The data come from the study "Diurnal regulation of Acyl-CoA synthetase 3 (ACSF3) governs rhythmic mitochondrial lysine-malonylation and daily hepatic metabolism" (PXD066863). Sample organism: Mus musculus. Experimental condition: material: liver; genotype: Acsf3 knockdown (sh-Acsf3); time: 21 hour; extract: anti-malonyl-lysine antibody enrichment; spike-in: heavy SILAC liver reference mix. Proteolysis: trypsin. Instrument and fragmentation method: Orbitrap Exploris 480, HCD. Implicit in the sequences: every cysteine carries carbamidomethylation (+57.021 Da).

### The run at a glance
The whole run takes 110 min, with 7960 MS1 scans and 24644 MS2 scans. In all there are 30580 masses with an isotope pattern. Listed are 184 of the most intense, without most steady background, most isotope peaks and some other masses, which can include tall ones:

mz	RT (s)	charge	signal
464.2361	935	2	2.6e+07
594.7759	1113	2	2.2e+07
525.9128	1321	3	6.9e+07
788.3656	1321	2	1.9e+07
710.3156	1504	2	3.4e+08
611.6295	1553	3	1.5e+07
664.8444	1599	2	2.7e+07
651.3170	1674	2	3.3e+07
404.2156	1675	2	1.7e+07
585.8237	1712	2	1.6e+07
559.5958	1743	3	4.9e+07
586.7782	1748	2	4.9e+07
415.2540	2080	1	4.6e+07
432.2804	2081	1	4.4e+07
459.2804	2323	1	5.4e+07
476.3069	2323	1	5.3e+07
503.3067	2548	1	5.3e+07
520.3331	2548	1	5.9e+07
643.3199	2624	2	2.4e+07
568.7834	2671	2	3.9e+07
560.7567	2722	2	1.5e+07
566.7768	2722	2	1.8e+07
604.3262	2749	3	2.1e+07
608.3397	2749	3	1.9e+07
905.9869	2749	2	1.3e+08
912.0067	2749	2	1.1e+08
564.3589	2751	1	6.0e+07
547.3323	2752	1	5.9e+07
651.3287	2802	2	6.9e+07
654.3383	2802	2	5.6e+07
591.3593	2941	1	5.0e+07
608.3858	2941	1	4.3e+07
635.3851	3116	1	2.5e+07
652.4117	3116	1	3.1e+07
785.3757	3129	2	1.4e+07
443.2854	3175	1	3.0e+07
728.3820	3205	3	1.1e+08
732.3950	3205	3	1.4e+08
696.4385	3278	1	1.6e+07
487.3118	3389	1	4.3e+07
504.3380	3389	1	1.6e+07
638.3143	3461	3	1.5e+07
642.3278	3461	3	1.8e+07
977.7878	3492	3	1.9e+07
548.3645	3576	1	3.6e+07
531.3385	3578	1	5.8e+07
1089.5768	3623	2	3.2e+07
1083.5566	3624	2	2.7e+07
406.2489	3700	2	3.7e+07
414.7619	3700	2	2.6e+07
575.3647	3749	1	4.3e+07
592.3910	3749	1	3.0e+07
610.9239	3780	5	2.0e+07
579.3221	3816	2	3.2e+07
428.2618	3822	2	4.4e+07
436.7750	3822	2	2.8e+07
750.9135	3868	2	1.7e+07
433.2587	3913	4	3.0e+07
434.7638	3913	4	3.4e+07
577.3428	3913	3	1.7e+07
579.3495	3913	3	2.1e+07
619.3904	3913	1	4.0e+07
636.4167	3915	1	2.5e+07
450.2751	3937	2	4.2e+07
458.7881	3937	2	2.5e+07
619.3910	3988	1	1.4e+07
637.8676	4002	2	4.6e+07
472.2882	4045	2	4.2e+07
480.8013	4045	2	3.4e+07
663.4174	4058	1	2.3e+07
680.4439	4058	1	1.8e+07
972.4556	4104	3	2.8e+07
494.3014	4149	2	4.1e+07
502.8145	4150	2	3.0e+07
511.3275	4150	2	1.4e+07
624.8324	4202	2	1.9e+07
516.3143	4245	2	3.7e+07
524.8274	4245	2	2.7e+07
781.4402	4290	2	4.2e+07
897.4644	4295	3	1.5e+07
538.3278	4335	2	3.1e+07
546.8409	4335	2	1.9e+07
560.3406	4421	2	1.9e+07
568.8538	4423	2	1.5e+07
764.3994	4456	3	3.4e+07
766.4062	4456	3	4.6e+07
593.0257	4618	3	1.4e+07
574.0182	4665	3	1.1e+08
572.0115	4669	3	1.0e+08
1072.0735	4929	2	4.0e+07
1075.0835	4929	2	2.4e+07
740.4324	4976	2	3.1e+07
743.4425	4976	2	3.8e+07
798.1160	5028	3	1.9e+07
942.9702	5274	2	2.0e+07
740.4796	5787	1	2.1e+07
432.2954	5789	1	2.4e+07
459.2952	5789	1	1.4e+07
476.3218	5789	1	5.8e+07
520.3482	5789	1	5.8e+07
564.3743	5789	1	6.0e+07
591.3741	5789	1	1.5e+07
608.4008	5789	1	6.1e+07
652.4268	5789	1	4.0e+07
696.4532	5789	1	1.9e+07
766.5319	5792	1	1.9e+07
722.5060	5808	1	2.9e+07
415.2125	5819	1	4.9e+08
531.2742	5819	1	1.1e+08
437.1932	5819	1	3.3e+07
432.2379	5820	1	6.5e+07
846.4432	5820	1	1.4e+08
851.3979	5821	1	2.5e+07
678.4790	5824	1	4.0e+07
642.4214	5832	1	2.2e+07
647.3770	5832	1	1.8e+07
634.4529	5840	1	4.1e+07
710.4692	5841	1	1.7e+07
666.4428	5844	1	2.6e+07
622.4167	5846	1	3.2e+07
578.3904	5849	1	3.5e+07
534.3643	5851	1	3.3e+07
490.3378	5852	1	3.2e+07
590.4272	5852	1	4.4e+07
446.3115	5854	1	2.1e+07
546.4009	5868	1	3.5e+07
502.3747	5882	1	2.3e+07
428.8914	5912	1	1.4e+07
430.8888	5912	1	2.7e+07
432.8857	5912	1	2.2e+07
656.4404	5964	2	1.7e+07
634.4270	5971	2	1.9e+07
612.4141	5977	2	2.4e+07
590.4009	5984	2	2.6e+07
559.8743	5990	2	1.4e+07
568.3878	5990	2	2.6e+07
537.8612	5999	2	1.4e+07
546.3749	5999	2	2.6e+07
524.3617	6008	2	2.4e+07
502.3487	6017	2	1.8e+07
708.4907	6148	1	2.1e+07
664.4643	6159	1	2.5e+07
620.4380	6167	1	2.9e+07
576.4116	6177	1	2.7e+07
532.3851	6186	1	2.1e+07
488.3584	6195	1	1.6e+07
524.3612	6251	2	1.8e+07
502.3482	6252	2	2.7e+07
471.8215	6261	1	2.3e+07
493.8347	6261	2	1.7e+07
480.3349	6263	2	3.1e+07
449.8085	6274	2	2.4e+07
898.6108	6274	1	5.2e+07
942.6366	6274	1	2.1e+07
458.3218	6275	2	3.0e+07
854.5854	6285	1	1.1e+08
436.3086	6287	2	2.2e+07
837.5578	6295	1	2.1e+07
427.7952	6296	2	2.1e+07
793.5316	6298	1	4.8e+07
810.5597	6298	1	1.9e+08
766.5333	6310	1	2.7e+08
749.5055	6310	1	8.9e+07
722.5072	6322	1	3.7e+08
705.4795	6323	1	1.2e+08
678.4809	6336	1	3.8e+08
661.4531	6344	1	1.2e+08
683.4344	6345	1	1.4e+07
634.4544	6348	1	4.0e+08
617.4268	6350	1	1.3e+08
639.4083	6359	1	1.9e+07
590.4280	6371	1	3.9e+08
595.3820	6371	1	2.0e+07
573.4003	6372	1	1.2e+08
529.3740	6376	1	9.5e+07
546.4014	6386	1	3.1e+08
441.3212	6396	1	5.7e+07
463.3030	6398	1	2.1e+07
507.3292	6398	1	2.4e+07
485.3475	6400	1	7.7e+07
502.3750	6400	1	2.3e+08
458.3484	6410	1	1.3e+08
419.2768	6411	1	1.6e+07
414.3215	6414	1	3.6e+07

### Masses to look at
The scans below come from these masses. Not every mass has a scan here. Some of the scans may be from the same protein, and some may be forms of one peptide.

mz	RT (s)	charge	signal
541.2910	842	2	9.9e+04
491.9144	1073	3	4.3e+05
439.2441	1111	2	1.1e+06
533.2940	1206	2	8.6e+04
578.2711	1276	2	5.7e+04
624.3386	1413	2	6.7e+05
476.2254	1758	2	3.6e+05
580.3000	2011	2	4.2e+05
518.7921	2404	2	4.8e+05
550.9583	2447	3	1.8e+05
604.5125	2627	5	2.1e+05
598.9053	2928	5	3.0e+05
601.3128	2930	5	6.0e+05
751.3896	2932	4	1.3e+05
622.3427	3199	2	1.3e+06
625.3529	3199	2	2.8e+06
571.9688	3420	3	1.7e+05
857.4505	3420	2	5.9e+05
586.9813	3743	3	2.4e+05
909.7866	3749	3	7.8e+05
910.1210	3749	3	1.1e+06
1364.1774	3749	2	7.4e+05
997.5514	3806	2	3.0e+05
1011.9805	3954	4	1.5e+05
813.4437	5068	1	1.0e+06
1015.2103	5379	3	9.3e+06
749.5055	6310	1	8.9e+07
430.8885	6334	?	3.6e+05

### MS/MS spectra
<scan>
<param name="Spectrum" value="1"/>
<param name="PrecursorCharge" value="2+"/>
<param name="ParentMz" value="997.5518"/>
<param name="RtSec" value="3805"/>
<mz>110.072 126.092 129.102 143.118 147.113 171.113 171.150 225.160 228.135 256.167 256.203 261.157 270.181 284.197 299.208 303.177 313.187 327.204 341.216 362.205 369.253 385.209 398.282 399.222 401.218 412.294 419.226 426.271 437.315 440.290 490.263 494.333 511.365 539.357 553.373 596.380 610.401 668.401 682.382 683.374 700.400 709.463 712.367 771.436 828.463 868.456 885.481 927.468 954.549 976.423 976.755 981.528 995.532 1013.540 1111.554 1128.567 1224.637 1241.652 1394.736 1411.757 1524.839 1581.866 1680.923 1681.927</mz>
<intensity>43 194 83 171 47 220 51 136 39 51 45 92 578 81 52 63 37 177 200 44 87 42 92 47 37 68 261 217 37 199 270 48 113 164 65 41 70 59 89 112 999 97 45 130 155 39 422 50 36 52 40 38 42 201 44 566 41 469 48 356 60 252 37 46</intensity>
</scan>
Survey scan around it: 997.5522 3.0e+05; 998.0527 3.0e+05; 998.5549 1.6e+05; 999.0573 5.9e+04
Ranked matches:
#1 GIVVGIK[Malonyl]LDQGGAPLAGTNK (almost certain, 99%)
Protein: Fructose-bisphosphate aldolase B (Aldob, Q91Y97)
Interpreted peaks: 129.102 [y1-H2O], 143.118 [a2], 147.113 [y1], 171.113 [b2], 256.167 [int(VVG)], 261.157 [y2], 270.181 [b3], 362.205 [y3], 369.253 [b4], 385.209 [int(GIK[Malonyl])], 401.218 [y4-H2O], 419.226 [y4], 426.271 [b5], 490.263 [y5], 511.365 [a6], 539.357 [b6], 683.374 [y7-NH3], 700.400 [y7], 771.436 [y8], 828.463 [y9], 868.456 [y10-NH3], 885.481 [y10], 995.532 [y11-H2O], 1013.540 [y11], 1128.567 [y12], 1241.652 [y13]

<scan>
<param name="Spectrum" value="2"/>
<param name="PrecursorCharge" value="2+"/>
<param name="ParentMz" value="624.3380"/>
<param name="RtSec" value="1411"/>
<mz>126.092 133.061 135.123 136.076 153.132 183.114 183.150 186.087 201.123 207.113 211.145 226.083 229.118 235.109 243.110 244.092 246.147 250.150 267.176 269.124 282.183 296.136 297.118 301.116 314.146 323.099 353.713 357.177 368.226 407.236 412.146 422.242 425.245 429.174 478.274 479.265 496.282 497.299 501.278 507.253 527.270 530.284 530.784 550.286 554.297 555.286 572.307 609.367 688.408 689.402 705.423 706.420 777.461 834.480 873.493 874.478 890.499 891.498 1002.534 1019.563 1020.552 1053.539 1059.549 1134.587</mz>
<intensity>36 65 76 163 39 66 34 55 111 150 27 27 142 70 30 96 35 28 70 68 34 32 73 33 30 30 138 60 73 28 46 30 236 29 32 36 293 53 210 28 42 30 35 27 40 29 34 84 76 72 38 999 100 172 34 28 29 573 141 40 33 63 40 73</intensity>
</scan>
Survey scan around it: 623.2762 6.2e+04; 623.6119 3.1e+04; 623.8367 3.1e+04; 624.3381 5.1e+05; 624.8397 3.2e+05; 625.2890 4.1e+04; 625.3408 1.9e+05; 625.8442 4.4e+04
Ranked matches:
#1 LDQGGAPLAGTNK[Label:13C(6)] (almost certain, 99%)
Protein: Fructose-bisphosphate aldolase B (Aldob, Q91Y97)
Interpreted peaks: 135.123 [y1-H2O], 153.132 [y1], 183.150 [int(PL-CO)], 186.087 [int(QG)], 201.123 [a2], 211.145 [int(PL)], 229.118 [b2], 243.110 [int(QGG)], 244.092 [int(DQ)], 250.150 [y2-NH3], 267.176 [y2], 282.183 [int(APL)], 301.116 [int(DQG)], 314.146 [int(QGGA)], 353.713 [y7++], 357.177 [b3], 368.226 [y3], 407.236 [y4-H2O], 425.245 [y4], 478.274 [y5-H2O], 496.282 [y5], 501.278 [y11-H2O++], 554.297 [int(PLAGTN)], 609.367 [y6], 688.408 [y7-H2O], 706.420 [y7], 777.461 [y8], 834.480 [y9], 873.493 [y10-H2O], 874.478 [y10-NH3], 891.498 [y10], 1002.534 [y11-NH3], 1019.563 [y11], 1134.587 [y12]

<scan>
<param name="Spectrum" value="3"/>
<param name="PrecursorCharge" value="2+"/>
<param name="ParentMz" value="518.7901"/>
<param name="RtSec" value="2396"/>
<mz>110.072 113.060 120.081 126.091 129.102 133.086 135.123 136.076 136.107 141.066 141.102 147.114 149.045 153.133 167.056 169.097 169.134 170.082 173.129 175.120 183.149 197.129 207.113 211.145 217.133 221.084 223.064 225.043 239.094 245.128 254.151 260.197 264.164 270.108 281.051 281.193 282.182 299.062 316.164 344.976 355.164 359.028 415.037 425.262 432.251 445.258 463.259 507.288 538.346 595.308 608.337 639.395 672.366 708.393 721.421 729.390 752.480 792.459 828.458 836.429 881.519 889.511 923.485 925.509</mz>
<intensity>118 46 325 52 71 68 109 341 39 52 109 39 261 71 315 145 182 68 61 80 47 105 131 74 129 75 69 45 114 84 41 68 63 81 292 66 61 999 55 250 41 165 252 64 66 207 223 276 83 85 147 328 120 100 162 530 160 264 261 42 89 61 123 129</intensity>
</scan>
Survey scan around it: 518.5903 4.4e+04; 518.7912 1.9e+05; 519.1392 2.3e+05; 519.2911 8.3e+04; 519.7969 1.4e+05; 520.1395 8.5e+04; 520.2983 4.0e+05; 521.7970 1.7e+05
Ranked matches:
#1 FPALTPEQK[Label:13C(6)] (almost certain, 99%)
Protein: Fructose-bisphosphate aldolase B (Aldob, Q91Y97)
Interpreted peaks: 120.081 [imm(F)], 135.123 [y1-H2O], 136.107 [y1-NH3], 153.133 [y1], 217.133 [a2], 245.128 [b2], 254.151 [y4++], 264.164 [y2-NH3], 281.193 [y2], 282.182 [int(PAL)], 316.164 [b3], 355.164 [int(PEQ)], 445.258 [y8++], 507.288 [y4], 608.337 [y5], 721.421 [y6], 792.459 [y7], 889.511 [y8]

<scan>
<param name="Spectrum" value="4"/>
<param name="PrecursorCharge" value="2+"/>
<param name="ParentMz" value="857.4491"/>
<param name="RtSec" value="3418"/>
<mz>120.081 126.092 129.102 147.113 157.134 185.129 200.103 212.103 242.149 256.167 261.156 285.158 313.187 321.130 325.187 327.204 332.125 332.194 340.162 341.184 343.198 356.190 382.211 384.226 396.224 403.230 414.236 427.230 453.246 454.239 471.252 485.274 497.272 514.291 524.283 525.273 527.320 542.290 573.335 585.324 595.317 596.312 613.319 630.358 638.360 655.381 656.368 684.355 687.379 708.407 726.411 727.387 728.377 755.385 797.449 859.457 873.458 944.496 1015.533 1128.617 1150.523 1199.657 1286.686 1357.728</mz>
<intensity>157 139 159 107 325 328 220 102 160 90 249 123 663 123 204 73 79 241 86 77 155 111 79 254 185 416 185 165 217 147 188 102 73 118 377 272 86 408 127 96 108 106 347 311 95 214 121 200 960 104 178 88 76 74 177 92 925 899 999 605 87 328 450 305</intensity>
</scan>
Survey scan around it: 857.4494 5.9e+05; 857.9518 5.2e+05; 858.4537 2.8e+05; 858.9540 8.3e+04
Ranked matches:
#1 ALQASALAAWGGK[Malonyl]AANK (almost certain, 99%)
Protein: Fructose-bisphosphate aldolase B (Aldob, Q91Y97)
Interpreted peaks: 129.102 [y1-H2O], 147.113 [y1], 157.134 [a2], 185.129 [b2], 256.167 [int(ALA)], 261.156 [y2], 313.187 [b3], 327.204 [int(ALAA)], 332.194 [y3], 343.198 [int(ASAL)], 384.226 [b4], 403.230 [y4], 453.246 [b5-H2O], 471.252 [b5], 524.283 [b6-H2O], 525.273 [b6-NH3], 542.290 [b6], 638.360 [b7-NH3], 655.381 [b7], 708.407 [b8-H2O], 726.411 [b8], 727.387 [b15++], 797.449 [b9]

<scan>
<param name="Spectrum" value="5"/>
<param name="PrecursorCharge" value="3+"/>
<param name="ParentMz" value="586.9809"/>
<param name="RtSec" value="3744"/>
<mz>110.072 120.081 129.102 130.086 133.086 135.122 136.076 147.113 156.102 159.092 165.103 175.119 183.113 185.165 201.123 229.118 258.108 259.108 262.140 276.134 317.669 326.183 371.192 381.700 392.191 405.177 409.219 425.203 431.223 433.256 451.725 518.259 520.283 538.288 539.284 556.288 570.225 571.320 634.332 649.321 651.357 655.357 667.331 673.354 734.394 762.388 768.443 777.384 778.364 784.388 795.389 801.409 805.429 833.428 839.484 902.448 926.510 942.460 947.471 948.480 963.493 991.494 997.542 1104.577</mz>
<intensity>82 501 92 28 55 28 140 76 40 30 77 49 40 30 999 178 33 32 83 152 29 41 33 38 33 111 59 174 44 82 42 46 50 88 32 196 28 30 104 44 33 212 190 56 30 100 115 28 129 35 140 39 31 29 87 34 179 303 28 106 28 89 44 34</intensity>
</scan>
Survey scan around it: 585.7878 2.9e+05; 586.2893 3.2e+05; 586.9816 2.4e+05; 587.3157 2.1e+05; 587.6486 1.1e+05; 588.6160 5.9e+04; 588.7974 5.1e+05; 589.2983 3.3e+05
Ranked matches:
#1 RYLSNQASALVFFSR (almost certain, 99%)
Protein: Alpha-N-acetylgalactosaminidase (Naga, Q9QWR8)
Interpreted peaks: 120.081 [imm(F)], 136.076 [imm(Y)], 175.119 [y1], 317.669 [b5++], 381.700 [b6++], 392.191 [y3-NH3], 409.219 [y3], 433.256 [b3], 451.725 [b8-H2O++], 520.283 [b4], 556.288 [y4], 634.332 [b5], 655.357 [y5], 734.394 [a6], 762.388 [b6], 768.443 [y6], 805.429 [a7], 833.428 [b7], 839.484 [y7], 902.448 [b8-H2O], 926.510 [y8], 991.494 [b9], 997.542 [y9], 1104.577 [b10]
Apparently also in the isolation window: DIFQEIYDK, charge 2, m/z 585.79; its peaks: 147.113 [y1], 229.118 [b2], 262.140 [y2], 425.203 [y3], 538.288 [y4], 667.331 [y5], 795.389 [y6], 942.460 [y7]

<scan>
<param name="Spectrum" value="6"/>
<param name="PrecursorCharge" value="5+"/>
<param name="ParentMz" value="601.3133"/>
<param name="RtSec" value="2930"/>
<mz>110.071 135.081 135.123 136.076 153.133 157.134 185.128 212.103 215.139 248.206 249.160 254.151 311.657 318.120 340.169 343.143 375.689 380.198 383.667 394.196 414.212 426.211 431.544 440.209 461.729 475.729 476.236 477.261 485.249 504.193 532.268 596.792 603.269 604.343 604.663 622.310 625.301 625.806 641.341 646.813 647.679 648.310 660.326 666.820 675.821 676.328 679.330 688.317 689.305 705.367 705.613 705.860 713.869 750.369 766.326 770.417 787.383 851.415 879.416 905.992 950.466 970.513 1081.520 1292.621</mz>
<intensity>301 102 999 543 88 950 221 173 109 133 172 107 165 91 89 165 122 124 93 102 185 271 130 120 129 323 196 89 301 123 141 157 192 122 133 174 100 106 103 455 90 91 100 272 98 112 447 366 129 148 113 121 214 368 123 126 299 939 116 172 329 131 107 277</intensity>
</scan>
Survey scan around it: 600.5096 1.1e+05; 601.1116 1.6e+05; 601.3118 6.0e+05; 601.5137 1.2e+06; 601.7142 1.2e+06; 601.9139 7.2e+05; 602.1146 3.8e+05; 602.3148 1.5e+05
Ranked matches:
#1 ALNDHHVYLEGTLLK[Label:13C(6)]PNMVTAGHACTK[Label:13C(6)] (almost certain, 99%)
Protein: Fructose-bisphosphate aldolase B (Aldob, Q91Y97)
Interpreted peaks: 110.071 [imm(H)], 135.123 [y1-H2O], 136.076 [imm(Y)], 153.133 [y1], 157.134 [a2], 185.128 [b2], 212.103 [int(PN)], 215.139 [int(TL)], 248.206 [int(LK[Label:13C(6)])], 311.657 [y5++], 340.169 [y6++], 343.143 [int(PNM)], 375.689 [y7++], 394.196 [b7++], 414.212 [y3], 426.211 [y8++], 431.544 [y12+++], 475.729 [b8++], 477.261 [int(K[Label:13C(6)]PNM)], 485.249 [y4], 504.193 [int(NDHH)], 532.268 [b9++], 596.792 [b10++], 622.310 [y5], 625.301 [b11++], 625.806 [b11++ isotope], 641.341 [b17+++], 646.813 [y12++], 660.326 [a6], 666.820 [b12-H2O++], 675.821 [b12++], 676.328 [b12++ isotope], 679.330 [y6], 688.317 [b6], 713.869 [y13++], 750.369 [y7], 770.417 [y14++], 787.383 [b7], 851.415 [y8], 905.992 [y17++], 970.513 [y18++], 1081.520 [y10], 1292.621 [y12]

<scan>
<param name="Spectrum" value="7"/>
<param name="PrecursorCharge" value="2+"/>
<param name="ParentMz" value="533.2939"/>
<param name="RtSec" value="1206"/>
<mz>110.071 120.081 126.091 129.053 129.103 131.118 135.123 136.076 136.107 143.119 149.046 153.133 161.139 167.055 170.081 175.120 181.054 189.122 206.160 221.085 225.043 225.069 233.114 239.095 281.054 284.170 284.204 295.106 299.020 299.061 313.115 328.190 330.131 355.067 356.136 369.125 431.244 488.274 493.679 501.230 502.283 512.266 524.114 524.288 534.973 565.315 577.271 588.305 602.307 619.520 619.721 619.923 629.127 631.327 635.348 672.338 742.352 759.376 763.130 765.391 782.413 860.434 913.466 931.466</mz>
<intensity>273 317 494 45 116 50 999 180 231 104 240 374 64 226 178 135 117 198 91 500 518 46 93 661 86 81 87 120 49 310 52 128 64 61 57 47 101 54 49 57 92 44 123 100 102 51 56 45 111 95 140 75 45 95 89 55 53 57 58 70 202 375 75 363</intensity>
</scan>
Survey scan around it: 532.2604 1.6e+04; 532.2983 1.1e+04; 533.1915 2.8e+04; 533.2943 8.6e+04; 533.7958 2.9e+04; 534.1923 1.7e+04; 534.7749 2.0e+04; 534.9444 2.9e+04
Ranked matches:
#1 K[Label:13C(6)]ATQEAFMK[Label:13C(6)] (almost certain, 99%)
Protein: Fructose-bisphosphate aldolase B (Aldob, Q91Y97)
Interpreted peaks: 120.081 [imm(F)], 135.123 [y1-H2O], 136.107 [y1-NH3], 153.133 [y1], 206.160 [b2], 284.170 [y2], 431.244 [y3], 502.283 [y4], 524.288 [precursor-H2O++], 631.327 [y5], 635.348 [b6], 742.352 [y6-NH3], 759.376 [y6], 765.391 [b7-NH3], 782.413 [b7], 860.434 [y7], 913.466 [b8], 931.466 [y8]

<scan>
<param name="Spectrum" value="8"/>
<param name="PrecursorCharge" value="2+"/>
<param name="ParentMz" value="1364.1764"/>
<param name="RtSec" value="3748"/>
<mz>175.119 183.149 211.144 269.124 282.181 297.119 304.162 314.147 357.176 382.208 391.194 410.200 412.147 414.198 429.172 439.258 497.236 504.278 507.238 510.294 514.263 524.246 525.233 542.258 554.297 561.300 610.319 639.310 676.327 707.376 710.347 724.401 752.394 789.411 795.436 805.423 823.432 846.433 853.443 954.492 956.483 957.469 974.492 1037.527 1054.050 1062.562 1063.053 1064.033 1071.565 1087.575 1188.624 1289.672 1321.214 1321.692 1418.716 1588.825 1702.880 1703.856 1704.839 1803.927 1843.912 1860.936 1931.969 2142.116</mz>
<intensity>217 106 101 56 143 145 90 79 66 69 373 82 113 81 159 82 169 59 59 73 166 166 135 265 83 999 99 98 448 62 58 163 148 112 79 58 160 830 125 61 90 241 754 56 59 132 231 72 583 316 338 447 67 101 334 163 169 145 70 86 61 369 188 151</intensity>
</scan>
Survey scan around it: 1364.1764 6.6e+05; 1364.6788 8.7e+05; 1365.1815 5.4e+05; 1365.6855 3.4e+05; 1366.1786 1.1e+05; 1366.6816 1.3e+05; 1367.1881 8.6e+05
Ranked matches:
#1 LDQGGAPLAGTNK[Malonyl]ETTIQGLDGLSER (almost certain, 99%)
Protein: Fructose-bisphosphate aldolase B (Aldob, Q91Y97)
Interpreted peaks: 175.119 [y1], 183.149 [int(PL-CO)], 211.144 [int(PL)], 282.181 [int(APL)], 304.162 [y2], 314.147 [int(QGGA)], 357.176 [b3], 391.194 [y3], 414.198 [b4], 504.278 [y4], 514.263 [a6], 524.246 [b6-H2O], 525.233 [b6-NH3], 542.258 [b6], 554.297 [int(PLAGTN)], 561.300 [y5], 639.310 [b7], 676.327 [y6], 724.401 [a8], 752.394 [b8], 789.411 [y7], 795.436 [a9], 805.423 [b9-H2O], 823.432 [b9], 846.433 [y8], 956.483 [y9-H2O], 957.469 [y9-NH3], 974.492 [y9], 1087.575 [y10], 1188.624 [y11], 1289.672 [y12], 1418.716 [y13]

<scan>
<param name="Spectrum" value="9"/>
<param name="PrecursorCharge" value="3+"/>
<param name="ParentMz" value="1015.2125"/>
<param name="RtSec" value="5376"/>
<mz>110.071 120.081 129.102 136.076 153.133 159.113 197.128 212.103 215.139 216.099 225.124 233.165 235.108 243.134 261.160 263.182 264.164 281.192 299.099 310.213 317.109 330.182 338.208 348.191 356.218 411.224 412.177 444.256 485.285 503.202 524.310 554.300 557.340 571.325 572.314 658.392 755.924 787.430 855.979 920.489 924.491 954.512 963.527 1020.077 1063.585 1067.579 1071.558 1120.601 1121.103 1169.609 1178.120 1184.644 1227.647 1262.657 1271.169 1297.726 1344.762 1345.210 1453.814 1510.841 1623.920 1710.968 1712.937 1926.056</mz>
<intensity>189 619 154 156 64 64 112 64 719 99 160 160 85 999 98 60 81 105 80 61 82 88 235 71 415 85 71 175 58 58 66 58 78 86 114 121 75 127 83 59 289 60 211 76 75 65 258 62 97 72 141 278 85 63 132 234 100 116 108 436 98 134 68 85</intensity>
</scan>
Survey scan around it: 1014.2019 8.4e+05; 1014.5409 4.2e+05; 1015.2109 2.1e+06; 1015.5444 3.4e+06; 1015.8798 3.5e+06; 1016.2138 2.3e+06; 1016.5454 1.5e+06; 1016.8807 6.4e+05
Ranked matches:
#1 ELLFSVDNSISQSIGGVILFHETLYQK[Label:13C(6)] (almost certain, 99%)
Protein: Fructose-bisphosphate aldolase B (Aldob, Q91Y97)
Interpreted peaks: 110.071 [imm(H)], 120.081 [imm(F)], 136.076 [imm(Y)], 153.133 [y1], 215.139 [a2], 216.099 [int(SQ)], 225.124 [b2-H2O], 233.165 [int(LF-CO)], 235.108 [int(FS)], 243.134 [b2], 261.160 [int(LF)], 263.182 [y2-H2O], 264.164 [y2-NH3], 281.192 [y2], 299.099 [int(DNS-H2O)], 317.109 [int(DNS)], 330.182 [int(LFS-H2O)], 338.208 [b3-H2O], 348.191 [int(LFS)], 356.218 [b3], 444.256 [y3], 557.340 [y4], 572.314 [b5-H2O], 658.392 [y5], 755.924 [y13++], 787.430 [y6], 855.979 [y15++], 924.491 [y7], 954.512 [y17-H2O++], 963.527 [y17++], 1020.077 [y18++], 1063.585 [y19++], 1071.558 [y8], 1120.601 [y20++], 1121.103 [y20++ isotope], 1169.609 [y21-NH3++], 1178.120 [y21++], 1184.644 [y9], 1227.647 [y22++], 1262.657 [y23-NH3++], 1271.169 [y23++], 1297.726 [y10], 1453.814 [y12], 1510.841 [y13], 1623.920 [y14], 1710.968 [y15], 1926.056 [y17]

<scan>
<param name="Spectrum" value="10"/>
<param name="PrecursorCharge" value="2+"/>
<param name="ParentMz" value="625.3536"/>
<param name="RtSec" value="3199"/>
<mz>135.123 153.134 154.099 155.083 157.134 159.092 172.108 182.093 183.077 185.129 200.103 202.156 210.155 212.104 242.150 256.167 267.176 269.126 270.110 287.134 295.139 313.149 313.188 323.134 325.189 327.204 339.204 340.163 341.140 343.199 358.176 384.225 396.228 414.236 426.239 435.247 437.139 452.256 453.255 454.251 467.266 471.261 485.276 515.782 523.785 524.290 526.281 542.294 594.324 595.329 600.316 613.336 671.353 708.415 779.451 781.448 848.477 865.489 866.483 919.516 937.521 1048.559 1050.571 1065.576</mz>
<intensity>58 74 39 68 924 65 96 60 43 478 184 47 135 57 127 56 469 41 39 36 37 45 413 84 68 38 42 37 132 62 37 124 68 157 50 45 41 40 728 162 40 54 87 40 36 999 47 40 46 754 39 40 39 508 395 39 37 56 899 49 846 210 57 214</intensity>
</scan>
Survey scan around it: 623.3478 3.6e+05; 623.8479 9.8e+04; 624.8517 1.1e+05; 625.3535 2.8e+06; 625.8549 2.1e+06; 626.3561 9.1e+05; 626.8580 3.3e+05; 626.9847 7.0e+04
Relative to scan 4, the neutral mass is about 464.19 Da lighter. Recurring here: scan 4's b2, b3, b4, b5 and b6.
Ranked matches:
#1 ALQASALAAWGGK[Label:13C(6)] (almost certain, 99%)
Protein: Fructose-bisphosphate aldolase B (Aldob, Q91Y97)
Interpreted peaks: 135.123 [y1-H2O], 153.134 [y1], 157.134 [a2], 159.092 [imm(W)], 172.108 [int(QA-CO)], 185.129 [b2], 200.103 [int(QA)], 210.155 [y2], 242.150 [int(LQ)], 256.167 [int(ALA)], 267.176 [y3], 269.126 [int(QAS-H2O)], 287.134 [int(QAS)], 313.188 [b3], 327.204 [int(ALAA)], 343.199 [int(ASAL)], 384.225 [b4], 435.247 [y4-H2O], 453.255 [y4], 471.261 [b5], 524.290 [y5], 542.294 [b6], 595.329 [y6], 708.415 [y7], 779.451 [y8], 848.477 [y9-H2O], 866.483 [y9], 919.516 [y10-H2O], 937.521 [y10], 1048.559 [y11-NH3], 1065.576 [y11]

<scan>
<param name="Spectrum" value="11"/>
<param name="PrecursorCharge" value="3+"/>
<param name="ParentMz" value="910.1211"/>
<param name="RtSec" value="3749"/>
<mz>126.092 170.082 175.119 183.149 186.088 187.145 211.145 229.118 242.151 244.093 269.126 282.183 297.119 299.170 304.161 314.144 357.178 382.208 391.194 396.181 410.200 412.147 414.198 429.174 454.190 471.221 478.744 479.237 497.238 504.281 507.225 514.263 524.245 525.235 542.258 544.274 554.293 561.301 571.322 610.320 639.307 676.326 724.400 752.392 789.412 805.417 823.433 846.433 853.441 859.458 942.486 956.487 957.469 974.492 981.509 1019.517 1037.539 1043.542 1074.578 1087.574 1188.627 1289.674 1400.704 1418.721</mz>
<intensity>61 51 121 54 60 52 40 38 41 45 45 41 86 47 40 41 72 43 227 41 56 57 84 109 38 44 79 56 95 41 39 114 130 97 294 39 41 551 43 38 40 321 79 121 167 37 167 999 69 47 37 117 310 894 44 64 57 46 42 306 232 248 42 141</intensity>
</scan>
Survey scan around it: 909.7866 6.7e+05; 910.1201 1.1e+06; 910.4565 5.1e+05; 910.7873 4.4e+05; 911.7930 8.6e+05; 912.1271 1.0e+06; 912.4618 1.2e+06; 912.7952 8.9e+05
Ranked matches:
#1 LDQGGAPLAGTNK[Malonyl]ETTIQGLDGLSER picked at isotope +1 (highly likely, 90%)
Protein: Fructose-bisphosphate aldolase B (Aldob, Q91Y97)
Interpreted peaks: 175.119 [y1], 183.149 [int(PL-CO)], 186.088 [int(QG)], 211.145 [int(PL)], 229.118 [b2], 242.151 [int(IQ)], 244.093 [int(DQ)], 282.183 [int(APL)], 299.170 [int(IQG)], 304.161 [y2], 314.144 [int(QGGA)], 357.178 [b3], 391.194 [y3], 414.198 [b4], 454.190 [b5-NH3], 471.221 [b5], 478.744 [y9-H2O++], 479.237 [y9-NH3++], 504.281 [y4], 514.263 [a6], 524.245 [b6-H2O], 525.235 [b6-NH3], 542.258 [b6], 544.274 [y5-NH3], 554.293 [int(PLAGTN)], 561.301 [y5], 639.307 [b7], 676.326 [y6], 724.400 [a8], 752.392 [b8], 789.412 [y7], 805.417 [b9-H2O], 823.433 [b9], 846.433 [y8], 956.487 [y9-H2O], 957.469 [y9-NH3], 974.492 [y9], 981.509 [b11], 1087.574 [y10], 1188.627 [y11], 1289.674 [y12], 1400.704 [y13-H2O], 1418.721 [y13]

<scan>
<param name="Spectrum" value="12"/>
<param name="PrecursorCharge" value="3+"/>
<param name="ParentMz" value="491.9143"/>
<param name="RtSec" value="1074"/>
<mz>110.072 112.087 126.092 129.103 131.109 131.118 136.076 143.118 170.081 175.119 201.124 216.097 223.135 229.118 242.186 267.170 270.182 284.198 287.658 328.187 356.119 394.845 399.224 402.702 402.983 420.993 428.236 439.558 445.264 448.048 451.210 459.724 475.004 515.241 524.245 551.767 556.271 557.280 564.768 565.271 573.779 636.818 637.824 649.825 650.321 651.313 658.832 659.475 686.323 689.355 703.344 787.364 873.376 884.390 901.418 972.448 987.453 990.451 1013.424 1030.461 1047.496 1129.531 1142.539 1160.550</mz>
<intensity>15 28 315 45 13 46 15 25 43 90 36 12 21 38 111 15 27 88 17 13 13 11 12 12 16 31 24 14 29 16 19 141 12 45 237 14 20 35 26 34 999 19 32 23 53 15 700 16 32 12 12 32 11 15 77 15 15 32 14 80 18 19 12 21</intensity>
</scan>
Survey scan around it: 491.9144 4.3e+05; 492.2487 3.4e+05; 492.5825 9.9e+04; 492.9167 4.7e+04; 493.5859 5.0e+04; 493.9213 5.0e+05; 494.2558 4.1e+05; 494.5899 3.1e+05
Ranked matches:
#1 IK[Malonyl]VENTEENRR (almost certain, 99%)
Protein: Fructose-bisphosphate aldolase B (Aldob, Q91Y97)
Interpreted peaks: 112.087 [imm(R-NH3)], 175.119 [y1], 201.124 [int(VE-CO)], 216.097 [int(NT)], 223.135 [y3++], 229.118 [int(VE)], 287.658 [y4++], 328.187 [b2], 402.702 [y6++], 428.236 [y3-NH3], 445.264 [y3], 451.210 [y7-NH3++], 459.724 [y7++], 515.241 [b8++], 524.245 [y8++], 557.280 [y4-NH3], 565.271 [y9-NH3++], 573.779 [y9++], 686.323 [y5-NH3], 703.344 [y5], 787.364 [y6-NH3], 901.418 [y7-NH3], 1030.461 [y8-NH3], 1129.531 [y9-NH3]

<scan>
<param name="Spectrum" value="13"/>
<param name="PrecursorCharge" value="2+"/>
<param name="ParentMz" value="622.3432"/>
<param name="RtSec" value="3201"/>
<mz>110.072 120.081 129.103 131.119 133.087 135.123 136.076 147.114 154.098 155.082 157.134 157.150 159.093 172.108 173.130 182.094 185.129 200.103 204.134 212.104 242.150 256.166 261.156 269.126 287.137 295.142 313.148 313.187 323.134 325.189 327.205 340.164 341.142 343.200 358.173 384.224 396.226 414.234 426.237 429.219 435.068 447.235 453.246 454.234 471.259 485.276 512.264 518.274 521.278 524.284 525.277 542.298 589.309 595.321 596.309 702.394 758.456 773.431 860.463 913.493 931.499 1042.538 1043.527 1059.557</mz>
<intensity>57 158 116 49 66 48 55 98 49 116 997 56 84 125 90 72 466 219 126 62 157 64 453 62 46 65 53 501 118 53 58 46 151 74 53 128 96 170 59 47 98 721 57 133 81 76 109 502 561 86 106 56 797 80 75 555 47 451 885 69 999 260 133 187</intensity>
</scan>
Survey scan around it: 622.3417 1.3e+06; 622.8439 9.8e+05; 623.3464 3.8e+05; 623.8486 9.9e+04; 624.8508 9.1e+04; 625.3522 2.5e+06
Relative to scan 10, the neutral mass is about 6.02 Da lighter. Shared peaks include that scan's b2, b3, b4, b5 and b6. Moved by the same mass: scan 10's y1 to 147.114, y2 to 204.134, y3 to 261.156, y4 to 447.235, y5 to 518.274.
Ranked matches:
#1 ALQASALAAWGGK (almost certain, 99%)
Protein: Fructose-bisphosphate aldolase B (Aldob, Q91Y97)
Interpreted peaks: 129.103 [y1-H2O], 147.114 [y1], 157.134 [a2], 159.093 [imm(W)], 172.108 [int(QA-CO)], 185.129 [b2], 200.103 [int(QA)], 204.134 [y2], 242.150 [int(LQ)], 256.166 [int(ALA)], 261.156 [y3], 269.126 [int(QAS-H2O)], 287.137 [int(QAS)], 313.187 [b3], 327.205 [int(ALAA)], 343.200 [int(ASAL)], 358.173 [int(QASA)], 384.224 [b4], 447.235 [y4], 453.246 [b5-H2O], 454.234 [b5-NH3], 471.259 [b5], 518.274 [y5], 521.278 [y11-H2O++], 524.284 [b6-H2O], 542.298 [b6], 589.309 [y6], 702.394 [y7], 773.431 [y8], 860.463 [y9], 913.493 [y10-H2O], 931.499 [y10], 1042.538 [y11-NH3], 1059.557 [y11]

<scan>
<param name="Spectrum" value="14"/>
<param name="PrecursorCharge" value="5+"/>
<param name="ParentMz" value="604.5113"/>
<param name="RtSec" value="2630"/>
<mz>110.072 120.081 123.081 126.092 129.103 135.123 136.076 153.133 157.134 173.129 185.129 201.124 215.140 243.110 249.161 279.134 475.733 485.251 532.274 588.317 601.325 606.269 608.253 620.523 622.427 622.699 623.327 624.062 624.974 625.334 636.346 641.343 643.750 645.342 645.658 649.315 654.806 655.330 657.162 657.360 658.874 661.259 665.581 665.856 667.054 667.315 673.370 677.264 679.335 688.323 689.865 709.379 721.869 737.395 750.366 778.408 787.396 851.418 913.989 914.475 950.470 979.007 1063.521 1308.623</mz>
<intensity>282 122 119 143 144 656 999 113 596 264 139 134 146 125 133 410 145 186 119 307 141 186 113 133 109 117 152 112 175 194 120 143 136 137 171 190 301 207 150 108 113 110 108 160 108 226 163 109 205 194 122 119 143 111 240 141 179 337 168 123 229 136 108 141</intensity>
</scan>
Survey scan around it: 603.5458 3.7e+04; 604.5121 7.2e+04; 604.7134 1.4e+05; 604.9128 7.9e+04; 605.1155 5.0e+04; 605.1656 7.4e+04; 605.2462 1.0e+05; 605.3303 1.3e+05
Against scan 6, the neutral mass is about 15.99 Da heavier. The peaks in common include scan 6's b8++, b9++, b17+++, y1, y4, y6, y7 and y8. Shifted by that mass, divided by the ion's charge: scan 6's y12 to 1308.623, y12++ to 654.806, y13++ to 721.869, y14++ to 778.408, y17++ to 913.989.
Ranked matches:
#1 ALNDHHVYLEGTLLK[Label:13C(6)]PNM[Oxidation]VTAGHACTK[Label:13C(6)] (almost certain, 98%)
Protein: Fructose-bisphosphate aldolase B (Aldob, Q91Y97)
Interpreted peaks: 110.072 [imm(H)], 135.123 [y1-H2O], 136.076 [imm(Y)], 153.133 [y1], 157.134 [a2], 173.129 [int(VT-CO)], 185.129 [b2], 201.124 [int(VT)], 215.140 [int(TL)], 475.733 [b8++], 485.251 [y4], 532.274 [b9++], 641.343 [b17+++], 654.806 [y12++], 667.315 [b12-NH3++], 679.335 [y6], 688.323 [b6], 721.869 [y13++], 750.366 [y7], 778.408 [y14++], 787.396 [b7], 851.418 [y8], 913.989 [y17++], 950.470 [y9], 1063.521 [b9], 1308.623 [y12]

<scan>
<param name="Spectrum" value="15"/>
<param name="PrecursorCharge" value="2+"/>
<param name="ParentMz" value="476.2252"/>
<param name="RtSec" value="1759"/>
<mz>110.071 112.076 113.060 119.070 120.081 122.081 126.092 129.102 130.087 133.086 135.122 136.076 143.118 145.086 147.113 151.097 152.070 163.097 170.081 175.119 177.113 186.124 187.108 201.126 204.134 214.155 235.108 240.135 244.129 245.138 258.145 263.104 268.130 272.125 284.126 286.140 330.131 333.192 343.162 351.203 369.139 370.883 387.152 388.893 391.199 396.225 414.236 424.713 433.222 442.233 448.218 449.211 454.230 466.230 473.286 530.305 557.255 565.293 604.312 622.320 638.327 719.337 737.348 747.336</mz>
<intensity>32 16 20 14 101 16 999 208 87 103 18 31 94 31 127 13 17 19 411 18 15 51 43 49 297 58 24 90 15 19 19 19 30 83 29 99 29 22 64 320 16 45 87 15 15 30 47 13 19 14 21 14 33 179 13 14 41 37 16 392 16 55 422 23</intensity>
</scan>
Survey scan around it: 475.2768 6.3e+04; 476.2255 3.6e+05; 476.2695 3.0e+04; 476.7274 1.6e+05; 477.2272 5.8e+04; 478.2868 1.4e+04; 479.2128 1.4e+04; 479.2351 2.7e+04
Ranked matches:
#1 K[Malonyl]DGVDFGK (almost certain, 99%)
Protein: Fructose-bisphosphate aldolase B (Aldob, Q91Y97)
Interpreted peaks: 120.081 [imm(F)], 129.102 [y1-H2O], 130.087 [y1-NH3], 147.113 [y1], 186.124 [y2-H2O], 187.108 [a1], 204.134 [y2], 235.108 [int(DF-CO)], 263.104 [int(DF)], 272.125 [int(DGV)], 330.131 [b2], 333.192 [y3-H2O], 351.203 [y3], 369.139 [b3-H2O], 387.152 [b3], 448.218 [y4-H2O], 466.230 [y4], 565.293 [y5], 604.312 [y6-H2O], 622.320 [y6], 719.337 [y7-H2O], 737.348 [y7]

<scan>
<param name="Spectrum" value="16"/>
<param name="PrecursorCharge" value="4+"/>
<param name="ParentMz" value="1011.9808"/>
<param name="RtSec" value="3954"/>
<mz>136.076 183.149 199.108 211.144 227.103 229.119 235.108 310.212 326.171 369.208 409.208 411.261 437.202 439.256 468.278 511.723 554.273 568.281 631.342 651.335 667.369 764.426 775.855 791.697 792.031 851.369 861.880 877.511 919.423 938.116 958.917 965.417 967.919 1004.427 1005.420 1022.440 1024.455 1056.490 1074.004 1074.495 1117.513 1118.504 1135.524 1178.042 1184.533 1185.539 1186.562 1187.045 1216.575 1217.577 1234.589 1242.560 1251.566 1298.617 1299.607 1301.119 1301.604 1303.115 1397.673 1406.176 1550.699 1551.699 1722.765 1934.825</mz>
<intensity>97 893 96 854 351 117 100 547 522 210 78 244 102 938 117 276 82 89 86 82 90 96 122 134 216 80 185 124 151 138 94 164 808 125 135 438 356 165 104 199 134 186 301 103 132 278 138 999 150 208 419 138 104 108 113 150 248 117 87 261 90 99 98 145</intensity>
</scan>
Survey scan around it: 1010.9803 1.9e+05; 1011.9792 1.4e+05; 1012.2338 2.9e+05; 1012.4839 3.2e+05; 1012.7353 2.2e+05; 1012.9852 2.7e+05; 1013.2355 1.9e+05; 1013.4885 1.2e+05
Ranked matches:
#1 YASICQQNGLVPIVEPEVLPDGDHDLEHCQYVSEK[Label:13C(6)] (almost certain, 99%)
Protein: Fructose-bisphosphate aldolase B (Aldob, Q91Y97)
Interpreted peaks: 136.076 [imm(Y)], 183.149 [int(PI-CO)], 199.108 [int(EP-CO)], 211.144 [int(PI)], 227.103 [int(EP)], 229.119 [int(VE)], 235.108 [b2], 310.212 [int(LVP)], 326.171 [int(VEP)], 369.208 [y3], 439.256 [int(PIVE)], 468.278 [y4], 631.342 [y5], 651.335 [int(PEVLPD)], 775.855 [y12++], 791.697 [y20+++], 792.031 [y20+++ isotope], 851.369 [b7], 861.880 [y14++], 919.423 [y7], 958.917 [y16-H2O++], 965.417 [b8], 967.919 [y16++], 1004.427 [b9-H2O], 1005.420 [b9-NH3], 1022.440 [b9], 1024.455 [y17++], 1056.490 [y8], 1074.004 [y18++], 1117.513 [b10-H2O], 1118.504 [b10-NH3], 1135.524 [b10], 1178.042 [y20-H2O++], 1185.539 [y9], 1187.045 [y20++], 1216.575 [b11-H2O], 1217.577 [b11-NH3], 1234.589 [b11], 1242.560 [y21-H2O++], 1251.566 [y21++], 1298.617 [y10], 1397.673 [y24-NH3++], 1406.176 [y24++], 1550.699 [y12], 1551.699 [y12 isotope], 1722.765 [y14], 1934.825 [y16]

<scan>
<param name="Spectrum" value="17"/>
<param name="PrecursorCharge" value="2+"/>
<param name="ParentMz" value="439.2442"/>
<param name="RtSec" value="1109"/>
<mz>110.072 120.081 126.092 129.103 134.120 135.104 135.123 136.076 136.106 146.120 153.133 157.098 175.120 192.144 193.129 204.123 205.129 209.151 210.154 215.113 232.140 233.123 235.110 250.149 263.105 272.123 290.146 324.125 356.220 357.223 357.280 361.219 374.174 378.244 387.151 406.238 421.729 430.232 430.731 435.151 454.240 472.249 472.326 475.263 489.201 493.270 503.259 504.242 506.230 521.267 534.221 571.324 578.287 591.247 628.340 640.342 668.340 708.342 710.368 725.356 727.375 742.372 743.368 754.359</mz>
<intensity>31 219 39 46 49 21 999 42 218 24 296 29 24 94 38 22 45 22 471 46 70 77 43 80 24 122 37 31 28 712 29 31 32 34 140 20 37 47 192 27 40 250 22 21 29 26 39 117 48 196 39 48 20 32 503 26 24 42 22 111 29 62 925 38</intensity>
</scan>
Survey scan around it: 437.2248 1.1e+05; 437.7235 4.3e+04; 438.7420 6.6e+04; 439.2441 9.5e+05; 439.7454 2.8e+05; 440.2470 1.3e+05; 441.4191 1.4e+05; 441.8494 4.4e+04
Ranked matches:
#1 K[Label:13C(6)]DGVDFGK[Label:13C(6)] (almost certain, 99%)
Protein: Fructose-bisphosphate aldolase B (Aldob, Q91Y97)
Interpreted peaks: 120.081 [imm(F)], 129.103 [int(GV-CO)], 135.123 [y1-H2O], 136.106 [y1-NH3], 153.133 [y1], 157.098 [int(GV)], 192.144 [y2-H2O], 193.129 [y2-NH3], 210.154 [y2], 232.140 [b2-H2O], 233.123 [b2-NH3], 235.110 [int(DF-CO)], 250.149 [b2], 263.105 [int(DF)], 272.123 [int(DGV)], 290.146 [b3-NH3], 357.223 [y3], 378.244 [a4], 387.151 [int(DGVD)], 406.238 [b4], 430.731 [precursor-NH3++], 454.240 [y4-H2O], 472.249 [y4], 493.270 [a5], 503.259 [b5-H2O], 504.242 [b5-NH3], 521.267 [b5], 571.324 [y5], 628.340 [y6], 640.342 [a6], 668.340 [b6], 725.356 [b7], 743.368 [y7]

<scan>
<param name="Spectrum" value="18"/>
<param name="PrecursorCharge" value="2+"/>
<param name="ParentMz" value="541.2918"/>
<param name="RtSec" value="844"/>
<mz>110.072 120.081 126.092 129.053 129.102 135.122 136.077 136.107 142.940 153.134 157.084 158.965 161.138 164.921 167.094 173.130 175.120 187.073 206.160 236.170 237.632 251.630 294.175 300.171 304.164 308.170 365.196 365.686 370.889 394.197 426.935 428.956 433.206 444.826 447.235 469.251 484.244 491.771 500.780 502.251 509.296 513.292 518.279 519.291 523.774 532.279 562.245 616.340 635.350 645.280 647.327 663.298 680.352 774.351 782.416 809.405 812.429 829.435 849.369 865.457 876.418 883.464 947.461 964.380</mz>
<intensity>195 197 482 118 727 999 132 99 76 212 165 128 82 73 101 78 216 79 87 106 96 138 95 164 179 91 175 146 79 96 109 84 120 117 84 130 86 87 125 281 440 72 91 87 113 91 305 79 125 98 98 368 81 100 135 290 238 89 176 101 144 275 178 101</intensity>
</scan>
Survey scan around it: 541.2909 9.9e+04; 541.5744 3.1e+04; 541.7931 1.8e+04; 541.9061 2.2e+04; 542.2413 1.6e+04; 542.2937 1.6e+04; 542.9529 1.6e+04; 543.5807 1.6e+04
Relative to scan 7, this peptide measures about 16.00 Da heavier. Recurring here: scan 7's b2, b6, b7 and y1. Moved by the same mass: that scan's y2 to 300.171, y3 to 447.235, y4 to 518.279, y5 to 647.327, y7 to 876.418.
Ranked matches:
#1 K[Label:13C(6)]ATQEAFM[Oxidation]K[Label:13C(6)] (almost certain, 99%)
Protein: Fructose-bisphosphate aldolase B (Aldob, Q91Y97)
Interpreted peaks: 120.081 [imm(F)], 135.122 [y1-H2O], 136.107 [y1-NH3], 153.134 [y1], 206.160 [b2], 236.170 [y2-CH4SO], 300.171 [y2], 447.235 [y3], 509.296 [precursor-CH4SO++], 518.279 [y4], 532.279 [precursor-H2O++], 635.350 [b6], 647.327 [y5], 782.416 [b7], 812.429 [y7-CH4SO], 865.457 [b8-CH4SO], 876.418 [y7], 883.464 [y8-CH4SO], 947.461 [y8]

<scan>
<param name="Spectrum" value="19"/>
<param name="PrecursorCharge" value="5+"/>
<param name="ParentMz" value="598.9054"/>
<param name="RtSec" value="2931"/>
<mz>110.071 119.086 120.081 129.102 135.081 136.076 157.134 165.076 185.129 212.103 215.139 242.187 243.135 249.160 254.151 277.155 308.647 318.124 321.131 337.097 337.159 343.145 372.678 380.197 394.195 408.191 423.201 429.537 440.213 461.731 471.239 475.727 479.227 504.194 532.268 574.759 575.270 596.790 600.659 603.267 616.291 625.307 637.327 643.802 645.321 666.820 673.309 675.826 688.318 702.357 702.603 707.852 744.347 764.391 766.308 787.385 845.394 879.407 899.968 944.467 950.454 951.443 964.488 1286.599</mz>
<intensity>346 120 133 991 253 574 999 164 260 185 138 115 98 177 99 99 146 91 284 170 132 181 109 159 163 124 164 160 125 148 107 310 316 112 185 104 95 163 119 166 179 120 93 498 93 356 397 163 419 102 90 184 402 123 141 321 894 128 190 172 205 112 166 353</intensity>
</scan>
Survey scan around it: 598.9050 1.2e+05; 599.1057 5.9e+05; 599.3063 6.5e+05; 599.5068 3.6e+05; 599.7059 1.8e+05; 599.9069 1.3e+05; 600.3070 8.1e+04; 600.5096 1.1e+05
Against scan 6, this peptide measures about 12.04 Da lighter. The peaks in common include that scan's b6, b7, b7++, b8++, b9++, b10++, b11++ and b12++. Moved by the same mass, divided by the ion's charge: that scan's y13++ to 707.852, y14++ to 764.391, y17++ to 899.968, y18++ to 964.488.
Ranked matches:
#1 ALNDHHVYLEGTLLKPNMVTAGHACTK (almost certain, 99%)
Protein: Fructose-bisphosphate aldolase B (Aldob, Q91Y97)
Interpreted peaks: 110.071 [imm(H)], 129.102 [y1-H2O], 136.076 [imm(Y)], 157.134 [a2], 185.129 [b2], 212.103 [int(PN)], 215.139 [int(TL)], 242.187 [int(LK)], 243.135 [int(LE)], 249.160 [int(YL-CO)], 277.155 [int(YL)], 308.647 [y5++], 337.159 [y6++], 343.145 [int(PNM)], 372.678 [y7++], 394.195 [b7++], 408.191 [y3], 423.201 [y8++], 429.537 [y12+++], 471.239 [int(KPNM)], 475.727 [b8++], 479.227 [y4], 504.194 [int(NDHH)], 532.268 [b9++], 596.790 [b10++], 616.291 [y5], 625.307 [b11++], 643.802 [y12++], 666.820 [b12-H2O++], 673.309 [y6], 675.826 [b12++], 688.318 [b6], 707.852 [y13++], 744.347 [y7], 764.391 [y14++], 787.385 [b7], 845.394 [y8], 899.968 [y17++], 944.467 [y9], 950.454 [b8], 964.488 [y18++], 1286.599 [y12]

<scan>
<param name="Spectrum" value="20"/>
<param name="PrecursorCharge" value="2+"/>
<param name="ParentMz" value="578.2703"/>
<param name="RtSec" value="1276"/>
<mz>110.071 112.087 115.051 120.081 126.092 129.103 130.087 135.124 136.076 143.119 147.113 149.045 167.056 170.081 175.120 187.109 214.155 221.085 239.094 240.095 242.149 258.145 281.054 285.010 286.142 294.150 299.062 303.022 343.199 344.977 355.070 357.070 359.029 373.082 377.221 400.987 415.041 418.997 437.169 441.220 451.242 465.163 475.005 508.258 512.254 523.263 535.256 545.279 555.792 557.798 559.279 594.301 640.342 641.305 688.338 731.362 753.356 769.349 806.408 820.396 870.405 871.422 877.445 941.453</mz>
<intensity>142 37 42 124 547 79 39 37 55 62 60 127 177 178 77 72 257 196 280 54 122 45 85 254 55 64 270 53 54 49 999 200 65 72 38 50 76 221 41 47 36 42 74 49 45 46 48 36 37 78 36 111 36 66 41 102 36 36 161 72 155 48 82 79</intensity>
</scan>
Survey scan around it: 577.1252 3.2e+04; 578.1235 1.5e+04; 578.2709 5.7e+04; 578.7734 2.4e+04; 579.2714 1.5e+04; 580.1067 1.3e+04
Ranked matches:
#1 K[Malonyl]ATQEAFM[Oxidation]K (highly likely, 90%)
Protein: Fructose-bisphosphate aldolase B (Aldob, Q91Y97)
Interpreted peaks: 120.081 [imm(F)], 129.103 [y1-H2O], 130.087 [y1-NH3], 147.113 [y1], 187.109 [a1], 258.145 [a2], 286.142 [b2], 294.150 [y2], 377.221 [y3-CH4SO], 441.220 [y3], 512.254 [y4], 641.305 [y5], 769.349 [y6], 806.408 [y7-CH4SO], 870.405 [y7], 877.445 [y8-CH4SO], 941.453 [y8]

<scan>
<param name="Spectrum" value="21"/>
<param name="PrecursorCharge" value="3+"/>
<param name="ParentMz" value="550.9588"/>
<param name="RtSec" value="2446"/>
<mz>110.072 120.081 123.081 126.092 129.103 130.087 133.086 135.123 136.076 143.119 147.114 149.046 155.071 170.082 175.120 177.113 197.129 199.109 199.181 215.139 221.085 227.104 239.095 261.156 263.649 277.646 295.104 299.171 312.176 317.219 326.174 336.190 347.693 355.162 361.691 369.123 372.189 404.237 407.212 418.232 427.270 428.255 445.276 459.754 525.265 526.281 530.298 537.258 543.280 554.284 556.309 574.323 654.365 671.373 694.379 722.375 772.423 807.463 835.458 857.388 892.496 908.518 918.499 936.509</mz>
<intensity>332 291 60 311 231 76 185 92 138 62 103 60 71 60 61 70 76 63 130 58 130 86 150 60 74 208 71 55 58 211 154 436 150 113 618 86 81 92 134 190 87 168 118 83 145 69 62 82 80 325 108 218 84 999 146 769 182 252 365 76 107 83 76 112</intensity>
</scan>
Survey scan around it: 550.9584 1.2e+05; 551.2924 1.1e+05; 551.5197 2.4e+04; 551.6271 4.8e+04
Ranked matches:
#1 [Acetyl]-AHRFPALTPEQK[Malonyl]K (almost certain, 99%)
Protein: Fructose-bisphosphate aldolase B (Aldob, Q91Y97)
Interpreted peaks: 110.072 [imm(H)], 120.081 [imm(F)], 129.103 [y1-H2O], 130.087 [y1-NH3], 147.114 [y1], 277.646 [b4++], 326.174 [b5++], 355.162 [int(PEQ)], 361.691 [b6++], 407.212 [b3], 418.232 [b7++], 459.754 [b8-H2O++], 537.258 [b4-NH3], 554.284 [b4], 694.379 [a6], 722.375 [b6], 807.463 [a7], 835.458 [b7], 918.499 [b8-H2O], 936.509 [b8]

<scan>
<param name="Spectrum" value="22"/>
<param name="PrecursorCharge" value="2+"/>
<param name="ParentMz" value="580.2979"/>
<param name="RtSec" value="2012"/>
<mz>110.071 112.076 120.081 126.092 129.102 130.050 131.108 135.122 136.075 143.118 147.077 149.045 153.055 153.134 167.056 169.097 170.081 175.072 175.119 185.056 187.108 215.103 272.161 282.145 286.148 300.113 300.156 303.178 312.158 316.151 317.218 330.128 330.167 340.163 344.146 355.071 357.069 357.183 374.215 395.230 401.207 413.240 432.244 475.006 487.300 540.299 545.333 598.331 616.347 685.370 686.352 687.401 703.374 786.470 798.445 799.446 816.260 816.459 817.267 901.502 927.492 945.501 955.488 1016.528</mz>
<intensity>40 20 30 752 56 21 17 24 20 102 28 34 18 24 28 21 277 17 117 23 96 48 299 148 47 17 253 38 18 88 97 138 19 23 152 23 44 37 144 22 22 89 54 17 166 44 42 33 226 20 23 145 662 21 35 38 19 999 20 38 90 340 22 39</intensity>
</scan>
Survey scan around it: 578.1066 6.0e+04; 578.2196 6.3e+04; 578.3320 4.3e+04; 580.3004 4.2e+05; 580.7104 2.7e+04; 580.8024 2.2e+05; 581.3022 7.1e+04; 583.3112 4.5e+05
Ranked matches:
#1 K[Malonyl]ELSEIAQR (highly likely, 90%)
Protein: Fructose-bisphosphate aldolase B (Aldob, Q91Y97)
Interpreted peaks: 175.119 [y1], 187.108 [a1], 286.148 [y2-NH3], 303.178 [y2], 312.158 [int(ELS-H2O)], 316.151 [a2], 330.167 [int(ELS)], 344.146 [b2], 374.215 [y3], 487.300 [y4], 598.331 [y5-H2O], 616.347 [y5], 685.370 [y6-H2O], 686.352 [y6-NH3], 703.374 [y6], 798.445 [y7-H2O], 816.459 [y7], 927.492 [y8-H2O], 945.501 [y8]

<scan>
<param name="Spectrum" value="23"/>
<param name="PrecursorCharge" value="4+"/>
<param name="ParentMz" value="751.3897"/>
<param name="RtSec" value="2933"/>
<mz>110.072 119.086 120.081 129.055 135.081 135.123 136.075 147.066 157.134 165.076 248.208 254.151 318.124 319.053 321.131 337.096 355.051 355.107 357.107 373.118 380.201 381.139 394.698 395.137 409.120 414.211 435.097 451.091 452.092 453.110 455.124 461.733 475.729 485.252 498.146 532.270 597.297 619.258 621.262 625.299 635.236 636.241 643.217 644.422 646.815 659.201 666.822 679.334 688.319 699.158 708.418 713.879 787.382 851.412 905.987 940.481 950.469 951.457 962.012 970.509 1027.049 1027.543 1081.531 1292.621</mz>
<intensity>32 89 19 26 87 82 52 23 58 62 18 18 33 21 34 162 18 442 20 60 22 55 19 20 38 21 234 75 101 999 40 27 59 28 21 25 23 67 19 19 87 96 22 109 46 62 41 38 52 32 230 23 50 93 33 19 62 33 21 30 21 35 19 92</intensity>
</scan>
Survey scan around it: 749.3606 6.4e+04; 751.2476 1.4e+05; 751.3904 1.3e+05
Same neutral mass as scan 6, in a different charge state and at about the same time. Shared peaks include that scan's y6, y8, y10, y12, y12++, y13++, y17++ and y18++.
Ranked matches:
#1 ALNDHHVYLEGTLLK[Label:13C(6)]PNMVTAGHACTK[Label:13C(6)] (almost certain, 99%)
Protein: Fructose-bisphosphate aldolase B (Aldob, Q91Y97)
Interpreted peaks: 110.072 [imm(H)], 135.123 [y1-H2O], 136.075 [imm(Y)], 157.134 [a2], 414.211 [y3], 475.729 [b8++], 485.252 [y4], 532.270 [b9++], 625.299 [b11++], 646.815 [y12++], 666.822 [b12-H2O++], 679.334 [y6], 688.319 [b6], 713.879 [y13++], 787.382 [b7], 851.412 [y8], 905.987 [y17++], 950.469 [y9], 962.012 [y18-NH3++], 970.509 [y18++], 1027.049 [b18++], 1027.543 [b18++ isotope], 1081.531 [y10], 1292.621 [y12]

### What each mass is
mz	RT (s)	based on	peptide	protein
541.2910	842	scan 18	K[Label:13C(6)]ATQEAFM[Oxidation]K[Label:13C(6)]	Aldob
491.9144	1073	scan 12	IK[Malonyl]VENTEENRR	Aldob
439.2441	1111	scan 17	K[Label:13C(6)]DGVDFGK[Label:13C(6)]	Aldob
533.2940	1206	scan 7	K[Label:13C(6)]ATQEAFMK[Label:13C(6)]	Aldob
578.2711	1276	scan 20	K[Malonyl]ATQEAFM[Oxidation]K	Aldob
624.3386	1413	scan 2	LDQGGAPLAGTNK[Label:13C(6)]	Aldob
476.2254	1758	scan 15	K[Malonyl]DGVDFGK	Aldob
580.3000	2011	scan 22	K[Malonyl]ELSEIAQR	Aldob
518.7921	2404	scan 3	FPALTPEQK[Label:13C(6)]	Aldob
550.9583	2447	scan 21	[Acetyl]-AHRFPALTPEQK[Malonyl]K	Aldob
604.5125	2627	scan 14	ALNDHHVYLEGTLLK[Label:13C(6)]PNM[Oxidation]VTAGHACTK[Label:13C(6)]	Aldob
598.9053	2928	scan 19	ALNDHHVYLEGTLLKPNMVTAGHACTK	Aldob
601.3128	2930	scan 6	ALNDHHVYLEGTLLK[Label:13C(6)]PNMVTAGHACTK[Label:13C(6)]	Aldob
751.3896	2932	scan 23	ALNDHHVYLEGTLLK[Label:13C(6)]PNMVTAGHACTK[Label:13C(6)]	Aldob
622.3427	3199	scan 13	ALQASALAAWGGK	Aldob
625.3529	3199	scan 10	ALQASALAAWGGK[Label:13C(6)]	Aldob
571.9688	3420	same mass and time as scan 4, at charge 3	ALQASALAAWGGK[Malonyl]AANK	Aldob
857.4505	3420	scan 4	ALQASALAAWGGK[Malonyl]AANK	Aldob
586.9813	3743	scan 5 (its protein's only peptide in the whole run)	RYLSNQASALVFFSR	Naga (rests on one peptide)
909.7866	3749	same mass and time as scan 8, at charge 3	LDQGGAPLAGTNK[Malonyl]ETTIQGLDGLSER	Aldob
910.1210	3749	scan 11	LDQGGAPLAGTNK[Malonyl]ETTIQGLDGLSER picked at isotope +1	Aldob
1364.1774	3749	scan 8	LDQGGAPLAGTNK[Malonyl]ETTIQGLDGLSER	Aldob
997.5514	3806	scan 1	GIVVGIK[Malonyl]LDQGGAPLAGTNK	Aldob
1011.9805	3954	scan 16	YASICQQNGLVPIVEPEVLPDGDHDLEHCQYVSEK[Label:13C(6)]	Aldob
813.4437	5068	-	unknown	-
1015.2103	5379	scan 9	ELLFSVDNSISQSIGGVILFHETLYQK[Label:13C(6)]	Aldob
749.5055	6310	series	probably a PEG-type polymer or detergent, in a series 44.026 Da apart in neutral mass	-
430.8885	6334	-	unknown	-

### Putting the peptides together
- Scans 1, 2, 3, 4, 6, 7, 8, 9, 10, 11, 12, 13, 14, 15, 16, 17, 18, 19, 20, 21, 22 and 23: 14 peptides of Fructose-bisphosphate aldolase B (Aldob, Q91Y97). These scans cover residues 2-22, 47-57, 61-87, 102-134, 140-147, 174-208, 216-242 and 305-330 of its 364 residues.